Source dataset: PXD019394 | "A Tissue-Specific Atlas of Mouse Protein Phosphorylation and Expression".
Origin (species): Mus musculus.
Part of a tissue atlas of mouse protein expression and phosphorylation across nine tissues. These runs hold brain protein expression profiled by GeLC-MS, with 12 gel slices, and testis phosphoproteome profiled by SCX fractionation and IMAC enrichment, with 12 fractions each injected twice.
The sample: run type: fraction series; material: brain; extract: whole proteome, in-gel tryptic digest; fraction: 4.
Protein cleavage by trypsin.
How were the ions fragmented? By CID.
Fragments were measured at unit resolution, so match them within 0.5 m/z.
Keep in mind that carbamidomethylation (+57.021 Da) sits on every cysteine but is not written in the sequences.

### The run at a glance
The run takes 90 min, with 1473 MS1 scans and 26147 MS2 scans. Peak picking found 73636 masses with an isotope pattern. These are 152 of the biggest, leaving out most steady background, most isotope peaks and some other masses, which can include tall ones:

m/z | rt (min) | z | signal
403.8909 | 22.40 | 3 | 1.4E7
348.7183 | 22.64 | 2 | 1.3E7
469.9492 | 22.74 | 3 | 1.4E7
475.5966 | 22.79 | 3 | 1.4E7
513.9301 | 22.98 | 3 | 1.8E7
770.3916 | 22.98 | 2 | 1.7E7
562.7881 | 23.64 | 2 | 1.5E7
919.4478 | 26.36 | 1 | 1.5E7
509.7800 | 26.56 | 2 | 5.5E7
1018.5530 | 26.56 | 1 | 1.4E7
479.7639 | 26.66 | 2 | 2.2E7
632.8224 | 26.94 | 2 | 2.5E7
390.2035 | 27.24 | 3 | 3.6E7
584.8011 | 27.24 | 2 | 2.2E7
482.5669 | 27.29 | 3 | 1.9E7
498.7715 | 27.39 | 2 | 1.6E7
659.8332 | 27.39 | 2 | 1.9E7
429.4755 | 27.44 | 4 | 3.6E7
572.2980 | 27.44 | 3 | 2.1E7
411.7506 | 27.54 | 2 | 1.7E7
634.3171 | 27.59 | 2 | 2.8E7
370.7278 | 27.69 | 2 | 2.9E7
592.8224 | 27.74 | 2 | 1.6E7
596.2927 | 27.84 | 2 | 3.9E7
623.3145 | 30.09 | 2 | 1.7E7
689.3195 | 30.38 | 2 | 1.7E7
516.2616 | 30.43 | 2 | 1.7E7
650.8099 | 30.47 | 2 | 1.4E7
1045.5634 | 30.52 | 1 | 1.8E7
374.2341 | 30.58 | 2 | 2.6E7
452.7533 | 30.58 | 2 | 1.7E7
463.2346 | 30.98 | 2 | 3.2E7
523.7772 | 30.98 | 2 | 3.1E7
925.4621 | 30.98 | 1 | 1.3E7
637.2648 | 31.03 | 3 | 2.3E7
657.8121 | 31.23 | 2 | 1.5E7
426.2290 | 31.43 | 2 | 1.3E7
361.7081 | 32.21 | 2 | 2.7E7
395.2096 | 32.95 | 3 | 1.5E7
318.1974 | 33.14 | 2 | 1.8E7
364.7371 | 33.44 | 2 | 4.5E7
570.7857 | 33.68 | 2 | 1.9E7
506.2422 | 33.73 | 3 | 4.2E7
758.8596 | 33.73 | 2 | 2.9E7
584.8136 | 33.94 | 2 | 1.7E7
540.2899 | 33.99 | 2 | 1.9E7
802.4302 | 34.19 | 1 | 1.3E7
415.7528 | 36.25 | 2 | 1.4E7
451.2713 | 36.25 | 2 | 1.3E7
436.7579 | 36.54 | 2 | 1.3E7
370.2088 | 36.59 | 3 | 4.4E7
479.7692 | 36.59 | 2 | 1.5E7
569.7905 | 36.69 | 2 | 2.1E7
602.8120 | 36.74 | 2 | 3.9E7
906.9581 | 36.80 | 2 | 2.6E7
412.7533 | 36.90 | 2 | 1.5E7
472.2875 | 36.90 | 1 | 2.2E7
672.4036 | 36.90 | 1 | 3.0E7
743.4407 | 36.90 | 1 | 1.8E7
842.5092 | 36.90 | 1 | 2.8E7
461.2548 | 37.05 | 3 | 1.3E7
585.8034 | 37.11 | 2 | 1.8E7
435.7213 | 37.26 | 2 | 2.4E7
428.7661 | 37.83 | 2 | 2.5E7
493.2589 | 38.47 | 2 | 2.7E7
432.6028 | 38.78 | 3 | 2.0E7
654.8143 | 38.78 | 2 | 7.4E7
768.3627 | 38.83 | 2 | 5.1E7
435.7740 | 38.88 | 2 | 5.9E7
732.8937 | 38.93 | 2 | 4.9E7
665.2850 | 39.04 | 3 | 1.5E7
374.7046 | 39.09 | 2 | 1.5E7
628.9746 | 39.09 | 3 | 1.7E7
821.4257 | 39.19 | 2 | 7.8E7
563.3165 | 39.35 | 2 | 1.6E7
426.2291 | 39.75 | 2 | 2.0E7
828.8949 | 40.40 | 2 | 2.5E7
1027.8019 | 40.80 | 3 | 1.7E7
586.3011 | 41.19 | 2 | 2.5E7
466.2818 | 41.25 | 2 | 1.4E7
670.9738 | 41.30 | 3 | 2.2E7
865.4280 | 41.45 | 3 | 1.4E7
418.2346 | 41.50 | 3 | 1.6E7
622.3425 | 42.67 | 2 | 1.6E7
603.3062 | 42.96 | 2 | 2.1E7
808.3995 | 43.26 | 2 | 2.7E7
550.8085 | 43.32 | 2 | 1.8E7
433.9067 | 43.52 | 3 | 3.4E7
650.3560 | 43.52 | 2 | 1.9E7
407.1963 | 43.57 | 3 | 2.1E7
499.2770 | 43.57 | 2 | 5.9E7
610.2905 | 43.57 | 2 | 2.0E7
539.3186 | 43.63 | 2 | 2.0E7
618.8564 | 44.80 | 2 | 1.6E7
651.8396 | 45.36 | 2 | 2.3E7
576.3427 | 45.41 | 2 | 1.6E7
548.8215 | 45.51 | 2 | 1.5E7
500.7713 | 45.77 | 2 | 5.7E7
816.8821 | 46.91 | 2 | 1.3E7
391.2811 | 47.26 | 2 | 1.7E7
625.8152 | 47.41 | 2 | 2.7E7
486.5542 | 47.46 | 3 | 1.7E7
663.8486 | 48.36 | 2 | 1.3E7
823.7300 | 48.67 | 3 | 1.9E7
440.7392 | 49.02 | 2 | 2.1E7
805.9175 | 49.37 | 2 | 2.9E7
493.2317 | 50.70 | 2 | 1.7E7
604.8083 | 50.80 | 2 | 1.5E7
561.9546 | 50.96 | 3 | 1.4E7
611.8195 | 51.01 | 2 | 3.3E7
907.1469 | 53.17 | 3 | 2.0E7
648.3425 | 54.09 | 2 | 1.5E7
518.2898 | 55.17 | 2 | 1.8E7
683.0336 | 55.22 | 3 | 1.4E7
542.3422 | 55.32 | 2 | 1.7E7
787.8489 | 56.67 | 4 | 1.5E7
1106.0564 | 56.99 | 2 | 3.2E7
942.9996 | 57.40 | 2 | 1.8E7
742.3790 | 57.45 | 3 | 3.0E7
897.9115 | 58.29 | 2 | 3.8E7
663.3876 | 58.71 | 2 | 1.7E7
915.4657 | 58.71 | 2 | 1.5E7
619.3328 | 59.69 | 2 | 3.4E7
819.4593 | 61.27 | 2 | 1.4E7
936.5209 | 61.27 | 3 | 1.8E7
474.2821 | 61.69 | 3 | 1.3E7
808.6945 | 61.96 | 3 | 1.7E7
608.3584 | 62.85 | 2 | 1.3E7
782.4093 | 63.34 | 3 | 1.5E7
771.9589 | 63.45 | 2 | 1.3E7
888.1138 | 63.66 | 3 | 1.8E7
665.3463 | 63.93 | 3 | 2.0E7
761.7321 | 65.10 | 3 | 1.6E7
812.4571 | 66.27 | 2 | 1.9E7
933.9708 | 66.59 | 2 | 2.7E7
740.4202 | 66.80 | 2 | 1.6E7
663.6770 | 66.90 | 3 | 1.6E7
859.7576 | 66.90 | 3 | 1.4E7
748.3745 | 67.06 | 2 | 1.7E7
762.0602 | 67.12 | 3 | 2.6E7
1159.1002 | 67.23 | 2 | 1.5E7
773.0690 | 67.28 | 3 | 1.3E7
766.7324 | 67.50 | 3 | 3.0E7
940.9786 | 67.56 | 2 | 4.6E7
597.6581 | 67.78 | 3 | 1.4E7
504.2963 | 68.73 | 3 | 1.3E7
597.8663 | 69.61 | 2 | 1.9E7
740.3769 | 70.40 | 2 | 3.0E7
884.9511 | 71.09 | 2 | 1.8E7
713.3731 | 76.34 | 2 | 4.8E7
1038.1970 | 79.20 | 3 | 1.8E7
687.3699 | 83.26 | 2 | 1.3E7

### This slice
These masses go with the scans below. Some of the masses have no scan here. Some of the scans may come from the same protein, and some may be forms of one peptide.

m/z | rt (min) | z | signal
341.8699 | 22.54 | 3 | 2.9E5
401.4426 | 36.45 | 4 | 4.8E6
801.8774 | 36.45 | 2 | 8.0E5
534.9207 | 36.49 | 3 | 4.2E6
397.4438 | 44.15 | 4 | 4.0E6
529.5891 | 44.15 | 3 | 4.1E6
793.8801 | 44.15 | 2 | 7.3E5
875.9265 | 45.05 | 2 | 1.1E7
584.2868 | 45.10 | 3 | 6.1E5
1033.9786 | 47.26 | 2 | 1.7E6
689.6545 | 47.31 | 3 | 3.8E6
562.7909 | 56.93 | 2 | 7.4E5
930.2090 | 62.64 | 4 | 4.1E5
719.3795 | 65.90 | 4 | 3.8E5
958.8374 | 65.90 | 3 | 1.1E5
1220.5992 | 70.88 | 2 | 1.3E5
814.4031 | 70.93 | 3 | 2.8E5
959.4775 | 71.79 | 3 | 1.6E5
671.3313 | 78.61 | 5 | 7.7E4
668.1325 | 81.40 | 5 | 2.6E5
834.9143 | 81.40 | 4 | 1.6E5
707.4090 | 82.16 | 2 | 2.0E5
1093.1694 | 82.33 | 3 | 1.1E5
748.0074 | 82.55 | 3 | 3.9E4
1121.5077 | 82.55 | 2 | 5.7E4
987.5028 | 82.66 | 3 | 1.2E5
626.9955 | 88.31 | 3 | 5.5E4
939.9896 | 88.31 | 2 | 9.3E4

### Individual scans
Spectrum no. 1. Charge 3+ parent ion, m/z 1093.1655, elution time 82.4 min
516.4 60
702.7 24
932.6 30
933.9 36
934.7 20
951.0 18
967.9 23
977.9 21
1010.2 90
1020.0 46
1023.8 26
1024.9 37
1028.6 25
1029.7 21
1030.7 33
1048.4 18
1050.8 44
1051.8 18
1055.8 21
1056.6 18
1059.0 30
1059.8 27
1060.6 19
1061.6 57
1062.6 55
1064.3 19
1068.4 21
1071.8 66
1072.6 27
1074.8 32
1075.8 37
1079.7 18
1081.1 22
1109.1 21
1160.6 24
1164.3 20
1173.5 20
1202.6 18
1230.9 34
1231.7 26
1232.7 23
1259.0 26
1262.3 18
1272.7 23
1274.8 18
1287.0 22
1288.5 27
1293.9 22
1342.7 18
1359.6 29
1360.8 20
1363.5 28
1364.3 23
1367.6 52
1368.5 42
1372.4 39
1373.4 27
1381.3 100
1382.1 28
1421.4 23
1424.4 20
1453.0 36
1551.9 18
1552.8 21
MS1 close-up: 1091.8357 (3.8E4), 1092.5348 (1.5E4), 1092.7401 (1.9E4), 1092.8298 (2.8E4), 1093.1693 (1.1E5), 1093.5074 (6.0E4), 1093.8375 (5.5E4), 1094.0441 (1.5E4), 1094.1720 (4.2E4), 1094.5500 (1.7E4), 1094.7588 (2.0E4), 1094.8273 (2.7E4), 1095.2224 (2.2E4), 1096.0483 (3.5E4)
Fragment annotation: y4 516.4; y5 +W 702.7; y7 +DD 932.6; y8 +E 1061.6; y9 +V 1160.6; y21++ 1230.9; y25++ 1453.0; y28+++ +STA 1055.8; b21++ 1109.1; b22++ +E 1173.5; y11-H2O 1342.7; b20-H2O++ 1050.8; b26-H2O++ 1421.4
Peptide: LSTAGLFQTDCEHADSLAQ(+0.98)AVEDDWPPFR - 35%; or LSTAGLFQTDCEHADSLAQAVEDDWPPFR with an M+1 precursor - 25%; or LSTAGLFQ(+0.98)TDCEHADSLAQAVEDDWPPFR - 10%
Protein: Lethal(2) giant larvae protein homolog 1 (Llgl1, Q80Y17), if the peptide is right

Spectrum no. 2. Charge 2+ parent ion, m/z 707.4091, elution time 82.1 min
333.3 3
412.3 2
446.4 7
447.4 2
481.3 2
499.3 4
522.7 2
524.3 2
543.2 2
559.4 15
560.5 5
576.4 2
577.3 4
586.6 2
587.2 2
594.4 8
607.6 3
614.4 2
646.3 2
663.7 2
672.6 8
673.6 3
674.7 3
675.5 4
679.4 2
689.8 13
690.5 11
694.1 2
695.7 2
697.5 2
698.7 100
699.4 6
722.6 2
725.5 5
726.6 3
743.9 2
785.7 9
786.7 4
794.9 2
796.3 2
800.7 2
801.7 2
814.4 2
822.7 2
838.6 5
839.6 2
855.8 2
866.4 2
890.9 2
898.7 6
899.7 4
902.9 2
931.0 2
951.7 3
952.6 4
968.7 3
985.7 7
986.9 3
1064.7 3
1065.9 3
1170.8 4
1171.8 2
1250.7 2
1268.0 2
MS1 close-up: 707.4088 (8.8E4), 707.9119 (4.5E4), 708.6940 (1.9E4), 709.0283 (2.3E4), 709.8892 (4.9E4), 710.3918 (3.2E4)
Fragment annotation: y2 +WK 333.3; y3 +L 446.4; y4 +L 559.4; y5 +I 672.6; y6 +L 785.7; y7 +L 898.7; y8 +S 985.7; y10 +AN 1170.8; b5-NH3 499.3; b7-NH3 725.5; b8-NH3 838.6; b9-NH3 951.7; b10-NH3 1064.7; b11-NH3 1250.7; parent-H2O++ 698.7; y3 M+1 447.4; y4 M+1 560.5; y5 M+1 673.6; y6 M+1 786.7; b8-NH3 M+1 839.6; y7 M+1 899.7; y8 M+1 986.9; y10 M+1 1171.8
Peptide: QDANSLLILLWK - 99%
Protein: Delta and Notch-like epidermal growth factor-related receptor (Dner, Q8JZM4)

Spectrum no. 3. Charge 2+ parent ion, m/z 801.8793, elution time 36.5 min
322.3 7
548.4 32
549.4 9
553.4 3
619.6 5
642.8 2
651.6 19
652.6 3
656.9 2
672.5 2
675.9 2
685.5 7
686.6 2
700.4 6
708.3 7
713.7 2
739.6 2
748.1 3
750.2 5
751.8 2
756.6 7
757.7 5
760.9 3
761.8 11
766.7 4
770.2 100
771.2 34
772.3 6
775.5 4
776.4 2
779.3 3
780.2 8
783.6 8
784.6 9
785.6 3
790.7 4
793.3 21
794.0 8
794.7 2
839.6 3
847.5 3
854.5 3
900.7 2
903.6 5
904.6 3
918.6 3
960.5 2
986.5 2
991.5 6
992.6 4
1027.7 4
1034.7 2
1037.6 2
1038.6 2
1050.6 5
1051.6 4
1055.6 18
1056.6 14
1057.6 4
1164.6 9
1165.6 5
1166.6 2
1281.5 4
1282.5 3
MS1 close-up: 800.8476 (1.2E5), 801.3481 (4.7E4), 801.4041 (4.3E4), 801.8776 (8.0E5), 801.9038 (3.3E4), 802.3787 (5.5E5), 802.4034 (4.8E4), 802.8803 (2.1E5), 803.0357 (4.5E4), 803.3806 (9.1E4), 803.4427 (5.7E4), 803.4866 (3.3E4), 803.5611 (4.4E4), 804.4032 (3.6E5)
Fragment annotation: y2 +FR 322.3; y4 +PE 548.4; y5 +H 685.5; y6 +A 756.6; y7 +M(+15.99) 903.6; y8 +F 1050.6; y9 +N 1164.6; y10++ +H 651.6; b5 553.4; b6 +F 700.4; b7 +M(+15.99) 847.5; b8 +A 918.6; b9 +H 1055.6; b9-H2O 1037.6; parent-H2O++ 793.3; y4 M+1 549.4; y5 M+1 686.6; y7 M+1 904.6; y8 M+1 1051.6; b9 M+1 1056.6; y9 M+1 1165.6
Peptide: TSIHNFM(+15.99)AHPEFR - 99%
Protein: Plasma membrane calcium-transporting ATPase 2 (Atp2b2, Q9R0K7)

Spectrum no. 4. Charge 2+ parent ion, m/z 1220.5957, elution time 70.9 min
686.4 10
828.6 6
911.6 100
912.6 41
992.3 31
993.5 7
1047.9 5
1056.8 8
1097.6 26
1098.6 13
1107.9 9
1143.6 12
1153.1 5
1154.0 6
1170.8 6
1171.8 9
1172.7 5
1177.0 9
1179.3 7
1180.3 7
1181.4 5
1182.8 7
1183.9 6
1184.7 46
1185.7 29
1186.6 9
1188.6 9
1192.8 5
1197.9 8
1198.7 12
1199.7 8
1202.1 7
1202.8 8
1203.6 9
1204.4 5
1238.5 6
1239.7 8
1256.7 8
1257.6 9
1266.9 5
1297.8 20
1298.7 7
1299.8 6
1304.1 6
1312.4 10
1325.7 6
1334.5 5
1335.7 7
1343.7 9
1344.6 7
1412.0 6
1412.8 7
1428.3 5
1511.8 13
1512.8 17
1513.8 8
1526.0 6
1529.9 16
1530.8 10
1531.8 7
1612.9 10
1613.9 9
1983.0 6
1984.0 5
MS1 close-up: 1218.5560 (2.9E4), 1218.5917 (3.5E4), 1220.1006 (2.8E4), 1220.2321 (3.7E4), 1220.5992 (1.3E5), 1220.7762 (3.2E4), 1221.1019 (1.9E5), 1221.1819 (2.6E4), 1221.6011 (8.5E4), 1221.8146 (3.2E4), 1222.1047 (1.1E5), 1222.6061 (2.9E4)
Fragment annotation: y6 686.4; y8 +PQ 911.6; y9 +W 1097.6; y10 +S 1184.7; y11 +I 1297.8; y12 +D 1412.8; y14 +SL 1612.9; y17 +PLC 1983.0; y17++ 992.3; y18++ +E 1056.8; b7 828.6; b10 +SLD 1143.6; b11 +I 1256.7; b12 +S 1343.7; b13 +W 1529.9; b11-NH3 1239.7; b12-H2O 1325.7; b13-H2O 1511.8; b13-NH3 1512.8; y8 M+1 912.6; y9 M+1 1098.6; y10 M+1 1185.7; y11 M+1 1298.7; b12 M+1 1344.6; b13-NH3 M+1 1513.8; b13 M+1 1530.8; y14 M+1 1613.9; y17 M+1 1984.0
Peptide: NITEPLCSLDISWPQNATQPR - 99%
Protein: Lethal(2) giant larvae protein homolog 1 (Llgl1, Q80Y17)

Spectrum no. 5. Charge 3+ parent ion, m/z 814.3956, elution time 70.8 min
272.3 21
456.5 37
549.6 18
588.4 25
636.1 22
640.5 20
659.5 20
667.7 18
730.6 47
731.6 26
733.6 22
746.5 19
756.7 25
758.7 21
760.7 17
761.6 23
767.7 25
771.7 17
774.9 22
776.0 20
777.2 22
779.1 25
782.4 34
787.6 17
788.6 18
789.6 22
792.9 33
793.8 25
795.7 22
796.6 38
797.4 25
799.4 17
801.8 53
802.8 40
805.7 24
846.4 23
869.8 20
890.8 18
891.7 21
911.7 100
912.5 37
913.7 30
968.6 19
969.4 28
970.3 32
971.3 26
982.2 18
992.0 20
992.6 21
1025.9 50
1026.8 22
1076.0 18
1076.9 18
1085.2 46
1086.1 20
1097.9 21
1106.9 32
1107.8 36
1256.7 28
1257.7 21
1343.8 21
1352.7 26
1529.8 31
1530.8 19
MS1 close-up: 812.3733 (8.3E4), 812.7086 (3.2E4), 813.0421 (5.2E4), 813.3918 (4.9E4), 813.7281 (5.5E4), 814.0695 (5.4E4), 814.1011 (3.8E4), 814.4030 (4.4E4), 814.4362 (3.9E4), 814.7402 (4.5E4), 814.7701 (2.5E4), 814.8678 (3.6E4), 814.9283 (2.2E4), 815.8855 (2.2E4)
Fragment annotation: y2 +PR 272.3; y17++ 992.6; y19++ +TE 1107.8; b11 1256.7; b12 +S 1343.8; b13 +W 1529.8; b11 M+1 1257.7; b13 M+1 1530.8
Peptide: NITEPLCSLDISWPQN(+0.98)ATQPR - 30%; or NITEPLCSLDISWPQNATQ(+0.98)PR - 20%; or NITEPLCSLDISWPQ(+0.98)NATQPR - 10%; or NITEPLCSLDISWPQNATQPR with an M+1 precursor - 5%
Protein: Lethal(2) giant larvae protein homolog 1 (Llgl1, Q80Y17), if the peptide is right

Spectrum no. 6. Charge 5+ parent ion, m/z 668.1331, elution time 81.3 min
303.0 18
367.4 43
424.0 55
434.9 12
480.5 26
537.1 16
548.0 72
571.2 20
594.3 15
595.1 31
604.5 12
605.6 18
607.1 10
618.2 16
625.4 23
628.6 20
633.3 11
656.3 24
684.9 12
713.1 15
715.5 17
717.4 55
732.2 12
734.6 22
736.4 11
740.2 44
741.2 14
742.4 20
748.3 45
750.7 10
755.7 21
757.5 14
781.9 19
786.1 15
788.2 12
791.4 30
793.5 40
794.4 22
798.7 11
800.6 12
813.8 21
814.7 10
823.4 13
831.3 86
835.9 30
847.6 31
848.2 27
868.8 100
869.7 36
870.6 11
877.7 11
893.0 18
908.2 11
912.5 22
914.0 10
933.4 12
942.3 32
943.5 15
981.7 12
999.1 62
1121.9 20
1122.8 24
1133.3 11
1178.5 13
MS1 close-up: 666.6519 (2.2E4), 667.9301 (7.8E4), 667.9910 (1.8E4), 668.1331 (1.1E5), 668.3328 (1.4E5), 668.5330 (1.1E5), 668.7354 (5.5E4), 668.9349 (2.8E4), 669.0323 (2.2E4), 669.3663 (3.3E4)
Fragment annotation: y5 625.4; y7++ +NE 434.9; y8 +L 981.7; y9++ +I 548.0; y10++ +D 605.6; y14+++ 571.2; y17+++ +CYD 717.4; y19+++ +LD 793.5; b5++ 303.0; b6++ +E 367.4; b7++ +L 424.0; b8++ +L 480.5; b9++ +L 537.1; b10++ +D 594.3; b14++ 877.7; b15++ +E 942.3; b15+++ 628.6; b18+++ +IMD 748.3; y6-H2O 736.4
Peptide: HLESHELLLDCYDKEIMDILNEHLLDK with an M+1 precursor - 90%; or HLESHELLLDCYDKEIMDILN(+0.98)EHLLDK - 5%
Protein: WASH complex subunit 4 (Washc4, Q3UMB9)

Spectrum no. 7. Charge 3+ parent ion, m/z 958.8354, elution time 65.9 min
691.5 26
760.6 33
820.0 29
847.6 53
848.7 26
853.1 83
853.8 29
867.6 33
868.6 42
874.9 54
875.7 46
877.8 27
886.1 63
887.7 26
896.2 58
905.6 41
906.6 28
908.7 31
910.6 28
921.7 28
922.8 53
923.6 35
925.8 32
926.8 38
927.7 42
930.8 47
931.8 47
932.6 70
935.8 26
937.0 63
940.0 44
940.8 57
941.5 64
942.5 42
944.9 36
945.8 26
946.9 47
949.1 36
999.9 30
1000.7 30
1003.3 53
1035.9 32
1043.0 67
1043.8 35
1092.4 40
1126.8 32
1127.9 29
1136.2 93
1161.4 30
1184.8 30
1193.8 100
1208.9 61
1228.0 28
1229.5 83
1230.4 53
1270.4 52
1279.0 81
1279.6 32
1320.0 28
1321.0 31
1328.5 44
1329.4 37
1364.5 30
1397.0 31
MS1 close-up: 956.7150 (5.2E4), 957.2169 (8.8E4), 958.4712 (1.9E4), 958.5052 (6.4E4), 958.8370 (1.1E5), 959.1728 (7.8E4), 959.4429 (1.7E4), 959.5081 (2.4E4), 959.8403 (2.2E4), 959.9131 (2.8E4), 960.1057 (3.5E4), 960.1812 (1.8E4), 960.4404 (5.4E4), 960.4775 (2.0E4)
Fragment annotation: y7 691.5; y14++ 760.6; y16++ +TQ 874.9; y18++ +HI 999.9; b16++ 867.6; b17++ +H 935.8; b19++ +Q(+0.98)A 1035.9; b21++ +LS 1136.2; b26+++ 910.6; b24++ or y24++ 1279.6
Peptide: SMVVADSVSHITQHLQHQ(+0.98)ALSSISVAK - 45%; or SMVVADSVSHITQHLQ(+0.98)HQALSSISVAK - 20%; or SMVVADSVSHITQHLQHQALSSISVAK with an M+1 precursor - 20%; or SMVVADSVSHITQ(+0.98)HLQHQALSSISVAK - 10%
Protein: WASH complex subunit 4 (Washc4, Q3UMB9)

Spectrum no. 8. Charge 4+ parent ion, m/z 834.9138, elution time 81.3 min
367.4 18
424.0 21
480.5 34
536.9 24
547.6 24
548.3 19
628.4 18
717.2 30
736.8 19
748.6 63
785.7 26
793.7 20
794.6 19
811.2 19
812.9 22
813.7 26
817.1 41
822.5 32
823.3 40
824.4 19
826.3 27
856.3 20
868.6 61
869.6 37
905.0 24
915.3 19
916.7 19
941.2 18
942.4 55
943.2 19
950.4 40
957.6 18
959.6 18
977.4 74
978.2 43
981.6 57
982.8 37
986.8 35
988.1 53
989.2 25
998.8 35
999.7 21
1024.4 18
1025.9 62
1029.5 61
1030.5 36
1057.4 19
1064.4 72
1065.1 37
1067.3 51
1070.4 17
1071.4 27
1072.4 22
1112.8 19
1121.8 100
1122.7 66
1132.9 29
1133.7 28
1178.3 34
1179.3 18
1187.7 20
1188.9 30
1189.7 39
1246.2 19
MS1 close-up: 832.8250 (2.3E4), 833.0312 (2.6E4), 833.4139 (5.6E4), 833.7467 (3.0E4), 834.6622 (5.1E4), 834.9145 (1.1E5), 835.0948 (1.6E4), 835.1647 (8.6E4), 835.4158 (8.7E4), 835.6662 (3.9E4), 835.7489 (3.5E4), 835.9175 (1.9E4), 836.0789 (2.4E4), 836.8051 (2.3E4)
Fragment annotation: y8 981.6; y14++ 856.3; y17+++ +CYD 717.2; y18++ +D 1132.9; y19++ +L 1188.9; y25+++ 1029.5; b6++ 367.4; b7++ +L 424.0; b8 +L 959.6; b8++ 480.5; b9++ +L 536.9; b10 +D 1187.7; b13++ +CYD 813.7; b15++ +KE 942.4; b15+++ 628.4; b16++ +I 998.8; b17++ +M 1064.4; b18++ +D 1121.8; b19++ +I 1178.3; b23+++ 950.4; b24+++ +L 988.1; b25+++ +L 1025.9; y8 M+1 982.8
Peptide: HLESHELLLDCYDKEIMDILNEHLLDK with an M+1 precursor - 75%; or HLESHELLLDCYDKEIMDILN(+0.98)EHLLDK - 25%
Protein: WASH complex subunit 4 (Washc4, Q3UMB9)

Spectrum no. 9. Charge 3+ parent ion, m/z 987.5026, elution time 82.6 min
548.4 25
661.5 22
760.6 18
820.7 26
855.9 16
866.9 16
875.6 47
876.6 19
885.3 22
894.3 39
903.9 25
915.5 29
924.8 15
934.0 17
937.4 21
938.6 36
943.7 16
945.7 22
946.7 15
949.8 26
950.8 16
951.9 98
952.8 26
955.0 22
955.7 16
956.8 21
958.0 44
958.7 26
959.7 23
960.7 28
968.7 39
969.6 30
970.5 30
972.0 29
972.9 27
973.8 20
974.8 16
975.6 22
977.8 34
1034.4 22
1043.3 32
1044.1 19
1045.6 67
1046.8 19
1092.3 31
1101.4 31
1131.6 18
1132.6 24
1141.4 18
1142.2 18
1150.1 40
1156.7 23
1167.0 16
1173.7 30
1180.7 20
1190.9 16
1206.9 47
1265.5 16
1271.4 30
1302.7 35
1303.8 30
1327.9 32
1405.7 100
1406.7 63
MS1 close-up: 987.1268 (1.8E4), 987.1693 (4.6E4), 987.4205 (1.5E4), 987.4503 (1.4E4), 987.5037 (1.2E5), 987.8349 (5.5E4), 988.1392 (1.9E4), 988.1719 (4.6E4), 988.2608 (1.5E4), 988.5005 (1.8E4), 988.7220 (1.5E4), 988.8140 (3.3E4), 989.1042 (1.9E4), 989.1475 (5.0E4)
Fragment annotation: y4 548.4; y5 +L 661.5; y7 +DV 875.6; y9 +GL 1045.6; y10 +Q 1173.7; y11 +E 1302.7; y15++ 866.9; y17++ +LP 972.0; y21++ 1190.9; b10 1131.6; b16++ 894.3; b17++ +Q 958.0; b19++ +GL 1043.3; b21++ +DV 1150.1; b22++ +L 1206.9; b23++ +E 1271.4; b24++ +I 1327.9; y10-NH3 1156.7; y6 or y20+++ 760.6; y7 M+1 876.6; y11 M+1 1303.8
Peptide: YGLVM(+15.99)TEAHLPSQTLEQGLDVLEIMR with an M+1 precursor - 45%; or YGLVM(+15.99)TEAHLPSQ(+0.98)TLEQGLDVLEIMR - 40%
Protein: WASH complex subunit 4 (Washc4, Q3UMB9)

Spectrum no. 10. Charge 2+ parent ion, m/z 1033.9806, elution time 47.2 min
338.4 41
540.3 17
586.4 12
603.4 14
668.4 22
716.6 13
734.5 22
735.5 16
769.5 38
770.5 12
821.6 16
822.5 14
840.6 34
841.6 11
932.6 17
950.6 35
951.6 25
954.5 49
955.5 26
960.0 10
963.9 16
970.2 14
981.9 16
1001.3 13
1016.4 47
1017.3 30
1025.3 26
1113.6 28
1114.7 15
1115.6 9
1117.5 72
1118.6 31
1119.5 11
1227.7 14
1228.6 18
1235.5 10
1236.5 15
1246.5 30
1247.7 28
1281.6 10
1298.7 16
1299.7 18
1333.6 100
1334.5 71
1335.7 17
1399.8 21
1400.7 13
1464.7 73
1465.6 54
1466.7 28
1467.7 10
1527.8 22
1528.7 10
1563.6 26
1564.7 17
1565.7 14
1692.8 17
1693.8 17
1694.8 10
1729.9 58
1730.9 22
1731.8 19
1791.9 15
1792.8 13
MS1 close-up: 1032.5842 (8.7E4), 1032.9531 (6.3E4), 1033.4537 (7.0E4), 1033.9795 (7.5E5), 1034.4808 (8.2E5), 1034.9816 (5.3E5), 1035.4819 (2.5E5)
Fragment annotation: y2 +YR 338.4; y4 +SD 540.3; y5 +Q 668.4; y6 +T 769.5; y7 +A 840.6; y8 +N 954.5; y9 +Y 1117.5; y10 +E 1246.5; y11 +S 1333.6; y12 +M 1464.7; y13 +V 1563.6; y14 +E 1692.8; y15 +V 1791.9; y16++ +F 970.2; b5 603.4; b6 +M 734.5; b7 +S 821.6; b8 +E 950.6; b9 +Y 1113.6; b10 +N 1227.7; b11 +A 1298.7; b12 +T 1399.8; b13 +Q 1527.8; b15 +SD 1729.9; y10-H2O 1228.6; b5-NH3 586.4; b6-H2O 716.6; b8-H2O 932.6; b11-NH3 1281.6; parent-H2O++ 1025.3; y6 M+1 770.5; y7 M+1 841.6; b8 M+1 951.6; y8 M+1 955.5; b9 M+1 1114.7; y9 M+1 1118.6; y10 M+1 1247.7; y11 M+1 1334.5; b12 M+1 1400.7; y12 M+1 1465.6; b13 M+1 1528.7; y13 M+1 1564.7; y14 M+1 1693.8; b15 M+1 1730.9; y15 M+1 1792.8
Peptide: KFVEVMSEYNATQSDYR - 99%
Protein: Syntaxin-1A (Stx1a, O35526)

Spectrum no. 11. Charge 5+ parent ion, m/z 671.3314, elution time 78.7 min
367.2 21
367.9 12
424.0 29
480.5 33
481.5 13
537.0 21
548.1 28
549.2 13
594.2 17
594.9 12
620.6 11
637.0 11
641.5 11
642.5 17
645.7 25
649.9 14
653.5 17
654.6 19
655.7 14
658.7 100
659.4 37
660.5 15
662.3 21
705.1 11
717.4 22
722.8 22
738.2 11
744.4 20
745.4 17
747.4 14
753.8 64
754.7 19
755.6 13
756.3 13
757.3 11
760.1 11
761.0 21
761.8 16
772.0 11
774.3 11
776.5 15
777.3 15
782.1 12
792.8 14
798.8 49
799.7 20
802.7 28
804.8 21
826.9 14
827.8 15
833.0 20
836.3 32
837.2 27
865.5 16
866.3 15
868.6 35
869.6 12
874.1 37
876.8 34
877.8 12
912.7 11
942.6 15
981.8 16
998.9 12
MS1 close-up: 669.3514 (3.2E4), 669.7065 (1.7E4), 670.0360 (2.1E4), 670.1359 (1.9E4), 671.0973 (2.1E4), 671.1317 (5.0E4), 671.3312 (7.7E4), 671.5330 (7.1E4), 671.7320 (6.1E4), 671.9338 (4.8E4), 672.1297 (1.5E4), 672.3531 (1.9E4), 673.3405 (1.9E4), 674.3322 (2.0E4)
Fragment annotation: y7 868.6; y19+++ 798.8; y20+++ +L 836.3; y21+++ +L 874.1; b6++ 367.2; b8++ +LL 480.5; y7 M+1 869.6
Peptide: HLESHELLLDCYDKEIM(+15.99)DILNEHLLDK with an M+1 precursor - 70%
Protein: WASH complex subunit 4 (Washc4, Q3UMB9), if the peptide is right

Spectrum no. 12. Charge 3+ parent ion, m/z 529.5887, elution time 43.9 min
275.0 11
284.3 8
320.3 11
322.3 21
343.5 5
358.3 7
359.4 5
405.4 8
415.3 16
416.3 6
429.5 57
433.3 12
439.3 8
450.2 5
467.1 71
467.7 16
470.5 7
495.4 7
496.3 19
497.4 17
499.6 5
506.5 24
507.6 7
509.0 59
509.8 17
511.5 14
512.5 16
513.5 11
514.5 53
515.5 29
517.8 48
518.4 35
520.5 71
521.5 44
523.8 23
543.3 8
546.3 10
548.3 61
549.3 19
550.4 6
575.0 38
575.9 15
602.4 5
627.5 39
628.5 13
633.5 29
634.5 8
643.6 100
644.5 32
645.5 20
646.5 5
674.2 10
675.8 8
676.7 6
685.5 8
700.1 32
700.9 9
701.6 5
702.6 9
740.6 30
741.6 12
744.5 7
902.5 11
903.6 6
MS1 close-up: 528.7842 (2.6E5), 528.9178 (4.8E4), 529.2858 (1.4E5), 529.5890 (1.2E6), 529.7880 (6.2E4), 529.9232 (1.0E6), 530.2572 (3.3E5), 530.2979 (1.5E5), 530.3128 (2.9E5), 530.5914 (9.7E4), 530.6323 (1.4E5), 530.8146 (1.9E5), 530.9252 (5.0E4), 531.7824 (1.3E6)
Against scan 3, this peptide measures about 16.00 Da lighter. Recurring here: that scan's y2, y4 and y5. Moved by the same mass, divided by the ion's charge: that scan's b8 to 902.5, y10++ to 643.6.
Fragment annotation: y2 +FR 322.3; y4 +PE 548.3; y5 +H 685.5; y8++ +FMA 517.8; y9++ +N 575.0; y10++ +H 643.6; y10+++ 429.5; y11++ +I 700.1; y11+++ 467.1; y12+++ +S 496.3; b4 439.3; b8 902.5; b9++ +H 520.5; b11++ +PE 633.5; y3-H2O 433.3; b3-H2O 284.3; parent-H2O+++ 523.8; y4 M+1 549.3; b8 M+1 903.6
Peptide: TSIHNFMAHPEFR - 99%
Protein: Plasma membrane calcium-transporting ATPase 2 (Atp2b2, Q9R0K7)

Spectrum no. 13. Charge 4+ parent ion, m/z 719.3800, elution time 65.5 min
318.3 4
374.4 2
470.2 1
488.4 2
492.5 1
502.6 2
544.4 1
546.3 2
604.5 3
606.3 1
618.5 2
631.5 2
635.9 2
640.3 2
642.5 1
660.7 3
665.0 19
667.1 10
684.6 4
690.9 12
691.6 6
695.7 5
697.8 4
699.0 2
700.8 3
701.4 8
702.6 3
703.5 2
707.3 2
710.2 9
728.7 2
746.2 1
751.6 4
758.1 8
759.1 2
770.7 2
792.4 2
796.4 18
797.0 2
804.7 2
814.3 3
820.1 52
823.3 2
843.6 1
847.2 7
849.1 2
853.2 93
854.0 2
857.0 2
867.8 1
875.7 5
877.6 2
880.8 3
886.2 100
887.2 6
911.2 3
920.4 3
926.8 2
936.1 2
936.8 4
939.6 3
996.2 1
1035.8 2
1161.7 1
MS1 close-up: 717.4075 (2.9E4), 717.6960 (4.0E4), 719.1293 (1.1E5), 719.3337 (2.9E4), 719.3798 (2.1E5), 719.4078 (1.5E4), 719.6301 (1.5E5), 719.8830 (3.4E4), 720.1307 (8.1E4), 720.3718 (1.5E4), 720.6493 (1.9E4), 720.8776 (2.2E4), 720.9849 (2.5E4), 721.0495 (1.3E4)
Fragment annotation: y6 604.5; y9 +ALS 875.7; y18+++ 667.1; y21+++ +SVS 758.1; y22+++ +D 796.4; y23+++ +A 820.1; y24+++ +V 853.2; b3 +SMV 318.3; b17++ 936.1; b19++ +QA 1035.8; y25+++ or b25+++ 886.2
Peptide: SMVVADSVSHITQHLQHQALSSISVAK with an M+1 precursor - 85%
Protein: WASH complex subunit 4 (Washc4, Q3UMB9)

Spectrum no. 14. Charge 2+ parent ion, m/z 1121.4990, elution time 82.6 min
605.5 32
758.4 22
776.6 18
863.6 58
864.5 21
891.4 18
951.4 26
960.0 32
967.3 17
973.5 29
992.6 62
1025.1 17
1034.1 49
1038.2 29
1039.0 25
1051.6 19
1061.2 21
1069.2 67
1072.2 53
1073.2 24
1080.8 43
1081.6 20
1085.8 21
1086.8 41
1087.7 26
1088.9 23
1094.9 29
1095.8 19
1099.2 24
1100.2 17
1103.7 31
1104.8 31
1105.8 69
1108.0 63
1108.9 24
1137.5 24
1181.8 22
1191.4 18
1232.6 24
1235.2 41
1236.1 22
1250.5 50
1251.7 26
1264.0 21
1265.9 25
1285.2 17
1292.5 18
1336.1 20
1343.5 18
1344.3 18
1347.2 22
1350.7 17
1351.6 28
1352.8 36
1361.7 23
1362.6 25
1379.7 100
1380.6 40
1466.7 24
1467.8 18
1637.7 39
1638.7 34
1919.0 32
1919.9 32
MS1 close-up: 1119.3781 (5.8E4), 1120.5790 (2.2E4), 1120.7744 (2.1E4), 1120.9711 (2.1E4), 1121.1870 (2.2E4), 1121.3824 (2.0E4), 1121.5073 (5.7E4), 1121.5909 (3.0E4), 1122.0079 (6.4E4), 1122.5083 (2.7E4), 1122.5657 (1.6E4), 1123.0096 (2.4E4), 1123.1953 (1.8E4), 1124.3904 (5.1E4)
Fragment annotation: y6 605.5; y8 +GN 776.6; y9 +S 863.6; y10 +E 992.6; y11 +L 1105.8; y13 +DM 1351.6; b8 891.4; b10 +DM 1137.5; b11 +L 1250.5; b12 +E 1379.7; b13 +S 1466.7; b15 +GN 1637.7; b18 +PAI 1919.0; b11-H2O 1232.6; b12-H2O 1361.7; y9 M+1 864.5; b11 M+1 1251.7; b12 M+1 1380.6; b13 M+1 1467.8; b15 M+1 1638.7; b18 M+1 1919.9
Peptide: TTTSEELEDMLESGNPAIFAS - 90%
Protein: Syntaxin-1A (Stx1a, O35526)

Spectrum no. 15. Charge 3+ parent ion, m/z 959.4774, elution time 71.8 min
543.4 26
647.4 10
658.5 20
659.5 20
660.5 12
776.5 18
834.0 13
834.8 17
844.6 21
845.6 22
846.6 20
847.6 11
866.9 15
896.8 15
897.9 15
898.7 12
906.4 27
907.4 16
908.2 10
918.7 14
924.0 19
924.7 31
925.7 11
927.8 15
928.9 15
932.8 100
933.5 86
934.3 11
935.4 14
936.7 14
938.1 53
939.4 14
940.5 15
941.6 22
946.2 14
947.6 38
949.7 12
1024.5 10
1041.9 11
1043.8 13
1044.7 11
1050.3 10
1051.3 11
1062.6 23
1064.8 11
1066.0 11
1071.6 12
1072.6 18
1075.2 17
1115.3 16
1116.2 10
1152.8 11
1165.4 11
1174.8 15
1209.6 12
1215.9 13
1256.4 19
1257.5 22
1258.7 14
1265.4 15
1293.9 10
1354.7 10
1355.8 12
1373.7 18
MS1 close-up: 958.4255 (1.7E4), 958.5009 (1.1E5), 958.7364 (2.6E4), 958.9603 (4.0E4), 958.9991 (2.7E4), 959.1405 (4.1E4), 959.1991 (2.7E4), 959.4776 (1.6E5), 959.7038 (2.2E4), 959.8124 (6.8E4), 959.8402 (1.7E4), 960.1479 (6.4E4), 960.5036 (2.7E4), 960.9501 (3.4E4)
Fragment annotation: y6 647.4; y7 +E 776.5; y10 +GTQ 1062.6; y11 +F 1209.6; y21++ 1174.8; b15++ 834.0; b23++ 1265.4; b24++ +G 1293.9; b20++ or y20-H2O++ 1115.3
Peptide: ALDEVTVTIPHDIYVFGTQENSVGDR with an M+1 precursor - 70%
Protein: Phosphatidylinositol 3,4,5-trisphosphate 5-phosphatase 2 (Inppl1, Q6P549), if the peptide is right

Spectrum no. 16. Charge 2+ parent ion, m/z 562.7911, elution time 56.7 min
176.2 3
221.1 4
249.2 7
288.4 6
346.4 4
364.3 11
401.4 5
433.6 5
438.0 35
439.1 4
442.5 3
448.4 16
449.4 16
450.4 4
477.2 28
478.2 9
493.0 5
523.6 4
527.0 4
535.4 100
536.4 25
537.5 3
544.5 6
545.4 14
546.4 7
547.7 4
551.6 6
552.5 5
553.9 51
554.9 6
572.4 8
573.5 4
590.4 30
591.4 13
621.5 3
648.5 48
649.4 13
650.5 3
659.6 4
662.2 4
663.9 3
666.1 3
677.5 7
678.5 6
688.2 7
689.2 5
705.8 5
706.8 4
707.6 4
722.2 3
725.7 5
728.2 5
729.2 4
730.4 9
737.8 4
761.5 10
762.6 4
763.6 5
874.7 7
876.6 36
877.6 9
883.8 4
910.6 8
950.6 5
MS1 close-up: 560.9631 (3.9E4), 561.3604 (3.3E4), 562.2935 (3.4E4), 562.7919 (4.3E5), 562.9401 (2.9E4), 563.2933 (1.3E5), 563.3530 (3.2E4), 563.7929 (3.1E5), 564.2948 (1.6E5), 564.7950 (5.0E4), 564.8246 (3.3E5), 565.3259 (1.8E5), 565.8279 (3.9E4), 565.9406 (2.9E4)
Fragment annotation: y2 +IR 288.4; y3 +C 448.4; y4 +S 535.4; y5 +I 648.5; y6 +L 761.5; y7 +D 876.6; b2 +FT 249.2; b3 +D 364.3; b4 +L 477.2; b5 +I 590.4; b6 +S 677.5; b8 +CI 950.6; b5-H2O 572.4; a2 221.1; parent-H2O++ 553.9; b4 M+1 478.2; y4 M+1 536.4; b5-H2O M+1 573.5; b5 M+1 591.4; y5 M+1 649.4; y6 M+1 762.6; y7 M+1 877.6
Peptide: FTDLISCIR - 99%
Protein: SLIT-ROBO Rho GTPase-activating protein 1 (Srgap1, Q91Z69)

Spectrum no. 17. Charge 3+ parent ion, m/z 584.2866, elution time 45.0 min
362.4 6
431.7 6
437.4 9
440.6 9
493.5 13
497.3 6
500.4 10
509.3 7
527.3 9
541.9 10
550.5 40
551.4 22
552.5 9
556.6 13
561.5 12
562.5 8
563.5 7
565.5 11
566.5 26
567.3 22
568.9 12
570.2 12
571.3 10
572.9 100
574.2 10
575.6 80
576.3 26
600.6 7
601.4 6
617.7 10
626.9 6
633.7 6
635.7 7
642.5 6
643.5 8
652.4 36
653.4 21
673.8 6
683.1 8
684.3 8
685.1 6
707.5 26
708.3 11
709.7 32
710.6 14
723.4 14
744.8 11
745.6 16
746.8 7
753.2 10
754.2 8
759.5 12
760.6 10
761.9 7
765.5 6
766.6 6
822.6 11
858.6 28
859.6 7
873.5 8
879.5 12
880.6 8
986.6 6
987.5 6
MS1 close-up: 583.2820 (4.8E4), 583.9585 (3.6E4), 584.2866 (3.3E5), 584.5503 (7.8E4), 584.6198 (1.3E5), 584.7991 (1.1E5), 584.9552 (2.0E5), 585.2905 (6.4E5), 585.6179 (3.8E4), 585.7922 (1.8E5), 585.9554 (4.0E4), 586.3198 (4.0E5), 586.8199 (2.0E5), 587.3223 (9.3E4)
Fragment annotation: y6 652.4; y7 +L 765.5; y8 +N 879.5; y8++ 440.6; y11++ +SGI 568.9; y13++ +ID 683.1; y15++ +SA 761.9; b5 500.4; b10 986.6; b11++ +L 550.5; b15++ or b8 759.5; y8 M+1 880.6
Peptide: NNSAIDSGINLTTDTSK - 99%
Protein: Plasma membrane calcium-transporting ATPase 2 (Atp2b2, Q9R0K7)

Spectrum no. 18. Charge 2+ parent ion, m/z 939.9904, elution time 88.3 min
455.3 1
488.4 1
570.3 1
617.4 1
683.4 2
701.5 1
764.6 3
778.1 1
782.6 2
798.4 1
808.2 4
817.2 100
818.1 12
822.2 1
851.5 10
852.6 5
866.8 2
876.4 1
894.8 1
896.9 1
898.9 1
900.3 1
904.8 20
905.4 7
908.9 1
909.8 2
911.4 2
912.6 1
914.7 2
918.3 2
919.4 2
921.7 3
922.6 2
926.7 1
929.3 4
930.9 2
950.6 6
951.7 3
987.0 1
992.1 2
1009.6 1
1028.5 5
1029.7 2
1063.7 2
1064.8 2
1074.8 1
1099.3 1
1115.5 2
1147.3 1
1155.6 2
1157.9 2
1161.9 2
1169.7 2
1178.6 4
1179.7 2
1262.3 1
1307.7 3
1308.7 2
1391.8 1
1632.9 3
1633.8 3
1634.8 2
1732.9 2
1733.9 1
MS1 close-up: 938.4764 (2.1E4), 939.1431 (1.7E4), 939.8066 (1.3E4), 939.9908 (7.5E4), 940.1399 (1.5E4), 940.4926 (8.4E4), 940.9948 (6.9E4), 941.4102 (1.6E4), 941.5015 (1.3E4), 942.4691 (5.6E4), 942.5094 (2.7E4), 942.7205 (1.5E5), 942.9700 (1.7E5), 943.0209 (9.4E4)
Fragment annotation: y5 617.4; y6 +F 764.6; y7 +S 851.5; y8 +V 950.6; y9 +I 1063.7; y10 +D 1178.6; y11 +E 1307.7; y14 +PDL 1632.9; y14++ 817.2; b9 1028.5; b12 +SFE 1391.8; b15 +ELV 1732.9; y7 M+1 852.6; y8 M+1 951.7; b9 M+1 1029.7; y9 M+1 1064.8; y10 M+1 1179.7; y11 M+1 1308.7; b15 M+1 1733.9
Peptide: FVPDLEDIVSFEELVK - 99%
Protein: WASH complex subunit 4 (Washc4, Q3UMB9)

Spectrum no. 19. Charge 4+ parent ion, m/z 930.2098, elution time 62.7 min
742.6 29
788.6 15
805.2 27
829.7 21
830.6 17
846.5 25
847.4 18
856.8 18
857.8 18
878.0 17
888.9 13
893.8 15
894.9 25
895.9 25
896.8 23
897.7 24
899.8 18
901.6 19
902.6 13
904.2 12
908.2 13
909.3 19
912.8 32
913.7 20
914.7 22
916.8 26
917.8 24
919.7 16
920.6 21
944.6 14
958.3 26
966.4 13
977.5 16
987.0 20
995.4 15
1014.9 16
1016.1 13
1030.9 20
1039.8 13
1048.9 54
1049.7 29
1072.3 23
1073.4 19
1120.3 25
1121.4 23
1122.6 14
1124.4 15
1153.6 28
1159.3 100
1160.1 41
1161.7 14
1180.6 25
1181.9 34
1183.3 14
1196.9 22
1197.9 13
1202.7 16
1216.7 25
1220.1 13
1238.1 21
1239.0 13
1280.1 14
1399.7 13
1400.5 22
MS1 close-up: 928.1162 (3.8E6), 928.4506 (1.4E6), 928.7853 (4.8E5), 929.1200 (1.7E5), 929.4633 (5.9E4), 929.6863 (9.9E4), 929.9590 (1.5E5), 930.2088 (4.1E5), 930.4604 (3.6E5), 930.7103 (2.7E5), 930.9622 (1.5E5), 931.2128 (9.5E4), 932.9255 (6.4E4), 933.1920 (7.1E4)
Fragment annotation: y17++ 893.8; y19++ +LE 1014.9; y22++ +DTD 1180.6; y23++ +D 1238.1; y26++ +PLI 1399.7; b17++ 966.4; b18++ +E 1030.9; b23++ 1280.1
Peptide: IEDSQPHIPLIDDTDLEEDAALKQN(+0.98)SSPPSSLNK - 45%; or IEDSQPHIPLIDDTDLEEDAALKQNSSPPSSLN(+0.98)K - 20%; or IEDSQPHIPLIDDTDLEEDAALKQNSSPPSSLNK with an M+1 precursor - 15%; or IEDSQPHIPLIDDTDLEEDAALKQ(+0.98)NSSPPSSLNK - 15%
Protein: Plasma membrane calcium-transporting ATPase 2 (Atp2b2, Q9R0K7)

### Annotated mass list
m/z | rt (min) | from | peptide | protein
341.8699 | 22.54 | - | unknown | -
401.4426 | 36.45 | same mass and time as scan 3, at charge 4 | TSIHNFM(+15.99)AHPEFR | Atp2b2
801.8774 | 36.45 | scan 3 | TSIHNFM(+15.99)AHPEFR | Atp2b2
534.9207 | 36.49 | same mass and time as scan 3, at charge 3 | TSIHNFM(+15.99)AHPEFR | Atp2b2
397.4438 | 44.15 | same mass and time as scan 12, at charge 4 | TSIHNFMAHPEFR | Atp2b2
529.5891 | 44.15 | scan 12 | TSIHNFMAHPEFR | Atp2b2
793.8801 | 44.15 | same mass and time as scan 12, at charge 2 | TSIHNFMAHPEFR | Atp2b2
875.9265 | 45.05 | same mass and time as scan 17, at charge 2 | NNSAIDSGINLTTDTSK | Atp2b2
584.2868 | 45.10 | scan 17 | NNSAIDSGINLTTDTSK | Atp2b2
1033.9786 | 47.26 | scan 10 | KFVEVMSEYNATQSDYR | Stx1a
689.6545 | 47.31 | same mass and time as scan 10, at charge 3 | KFVEVMSEYNATQSDYR | Stx1a
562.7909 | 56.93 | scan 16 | FTDLISCIR | Srgap1
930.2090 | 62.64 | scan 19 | IEDSQPHIPLIDDTDLEEDAALKQN(+0.98)SSPPSSLNK (modification uncertain) | Atp2b2
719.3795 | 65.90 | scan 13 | SMVVADSVSHITQHLQHQALSSISVAK with an M+1 precursor | Washc4
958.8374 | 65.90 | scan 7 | SMVVADSVSHITQHLQHQ(+0.98)ALSSISVAK (modification uncertain) | Washc4
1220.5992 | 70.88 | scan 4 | NITEPLCSLDISWPQNATQPR | Llgl1
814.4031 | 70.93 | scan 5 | NITEPLCSLDISWPQN(+0.98)ATQPR (only a guess) | Llgl1, if the peptide is right
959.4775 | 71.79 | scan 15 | ALDEVTVTIPHDIYVFGTQENSVGDR with an M+1 precursor (uncertain) | Inppl1, if the peptide is right
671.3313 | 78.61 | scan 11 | HLESHELLLDCYDKEIM(+15.99)DILNEHLLDK with an M+1 precursor (uncertain) | Washc4, if the peptide is right
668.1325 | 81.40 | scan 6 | HLESHELLLDCYDKEIMDILNEHLLDK with an M+1 precursor | Washc4
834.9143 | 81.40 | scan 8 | HLESHELLLDCYDKEIMDILNEHLLDK with an M+1 precursor (uncertain) | Washc4
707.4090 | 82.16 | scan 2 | QDANSLLILLWK | Dner
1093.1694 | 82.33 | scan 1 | LSTAGLFQTDCEHADSLAQ(+0.98)AVEDDWPPFR (only a guess) | Llgl1, if the peptide is right
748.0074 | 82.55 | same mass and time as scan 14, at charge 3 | TTTSEELEDMLESGNPAIFAS | Stx1a
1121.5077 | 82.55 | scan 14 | TTTSEELEDMLESGNPAIFAS | Stx1a
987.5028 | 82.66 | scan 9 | YGLVM(+15.99)TEAHLPSQTLEQGLDVLEIMR with an M+1 precursor (uncertain) | Washc4
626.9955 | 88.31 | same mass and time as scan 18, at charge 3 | FVPDLEDIVSFEELVK | Washc4
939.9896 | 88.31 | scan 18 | FVPDLEDIVSFEELVK | Washc4

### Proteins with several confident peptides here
- Scans 3, 12, 17 and 19: 3 peptides of Plasma membrane calcium-transporting ATPase 2 (Atp2b2, Q9R0K7). These scans cover residues 1117-1180 of its 1198 residues.
- Scans 6, 7, 8, 9, 13 and 18: 4 peptides of WASH complex subunit 4 (Washc4, Q3UMB9). These scans cover residues 494-520, 649-675, 762-787 and 943-958 of its 1173 residues. Scan 11 may belong here too.
- Scans 10 and 14: 2 peptides of Syntaxin-1A (Stx1a, O35526). These scans cover residues 126-142 and 159-179 of its 288 residues.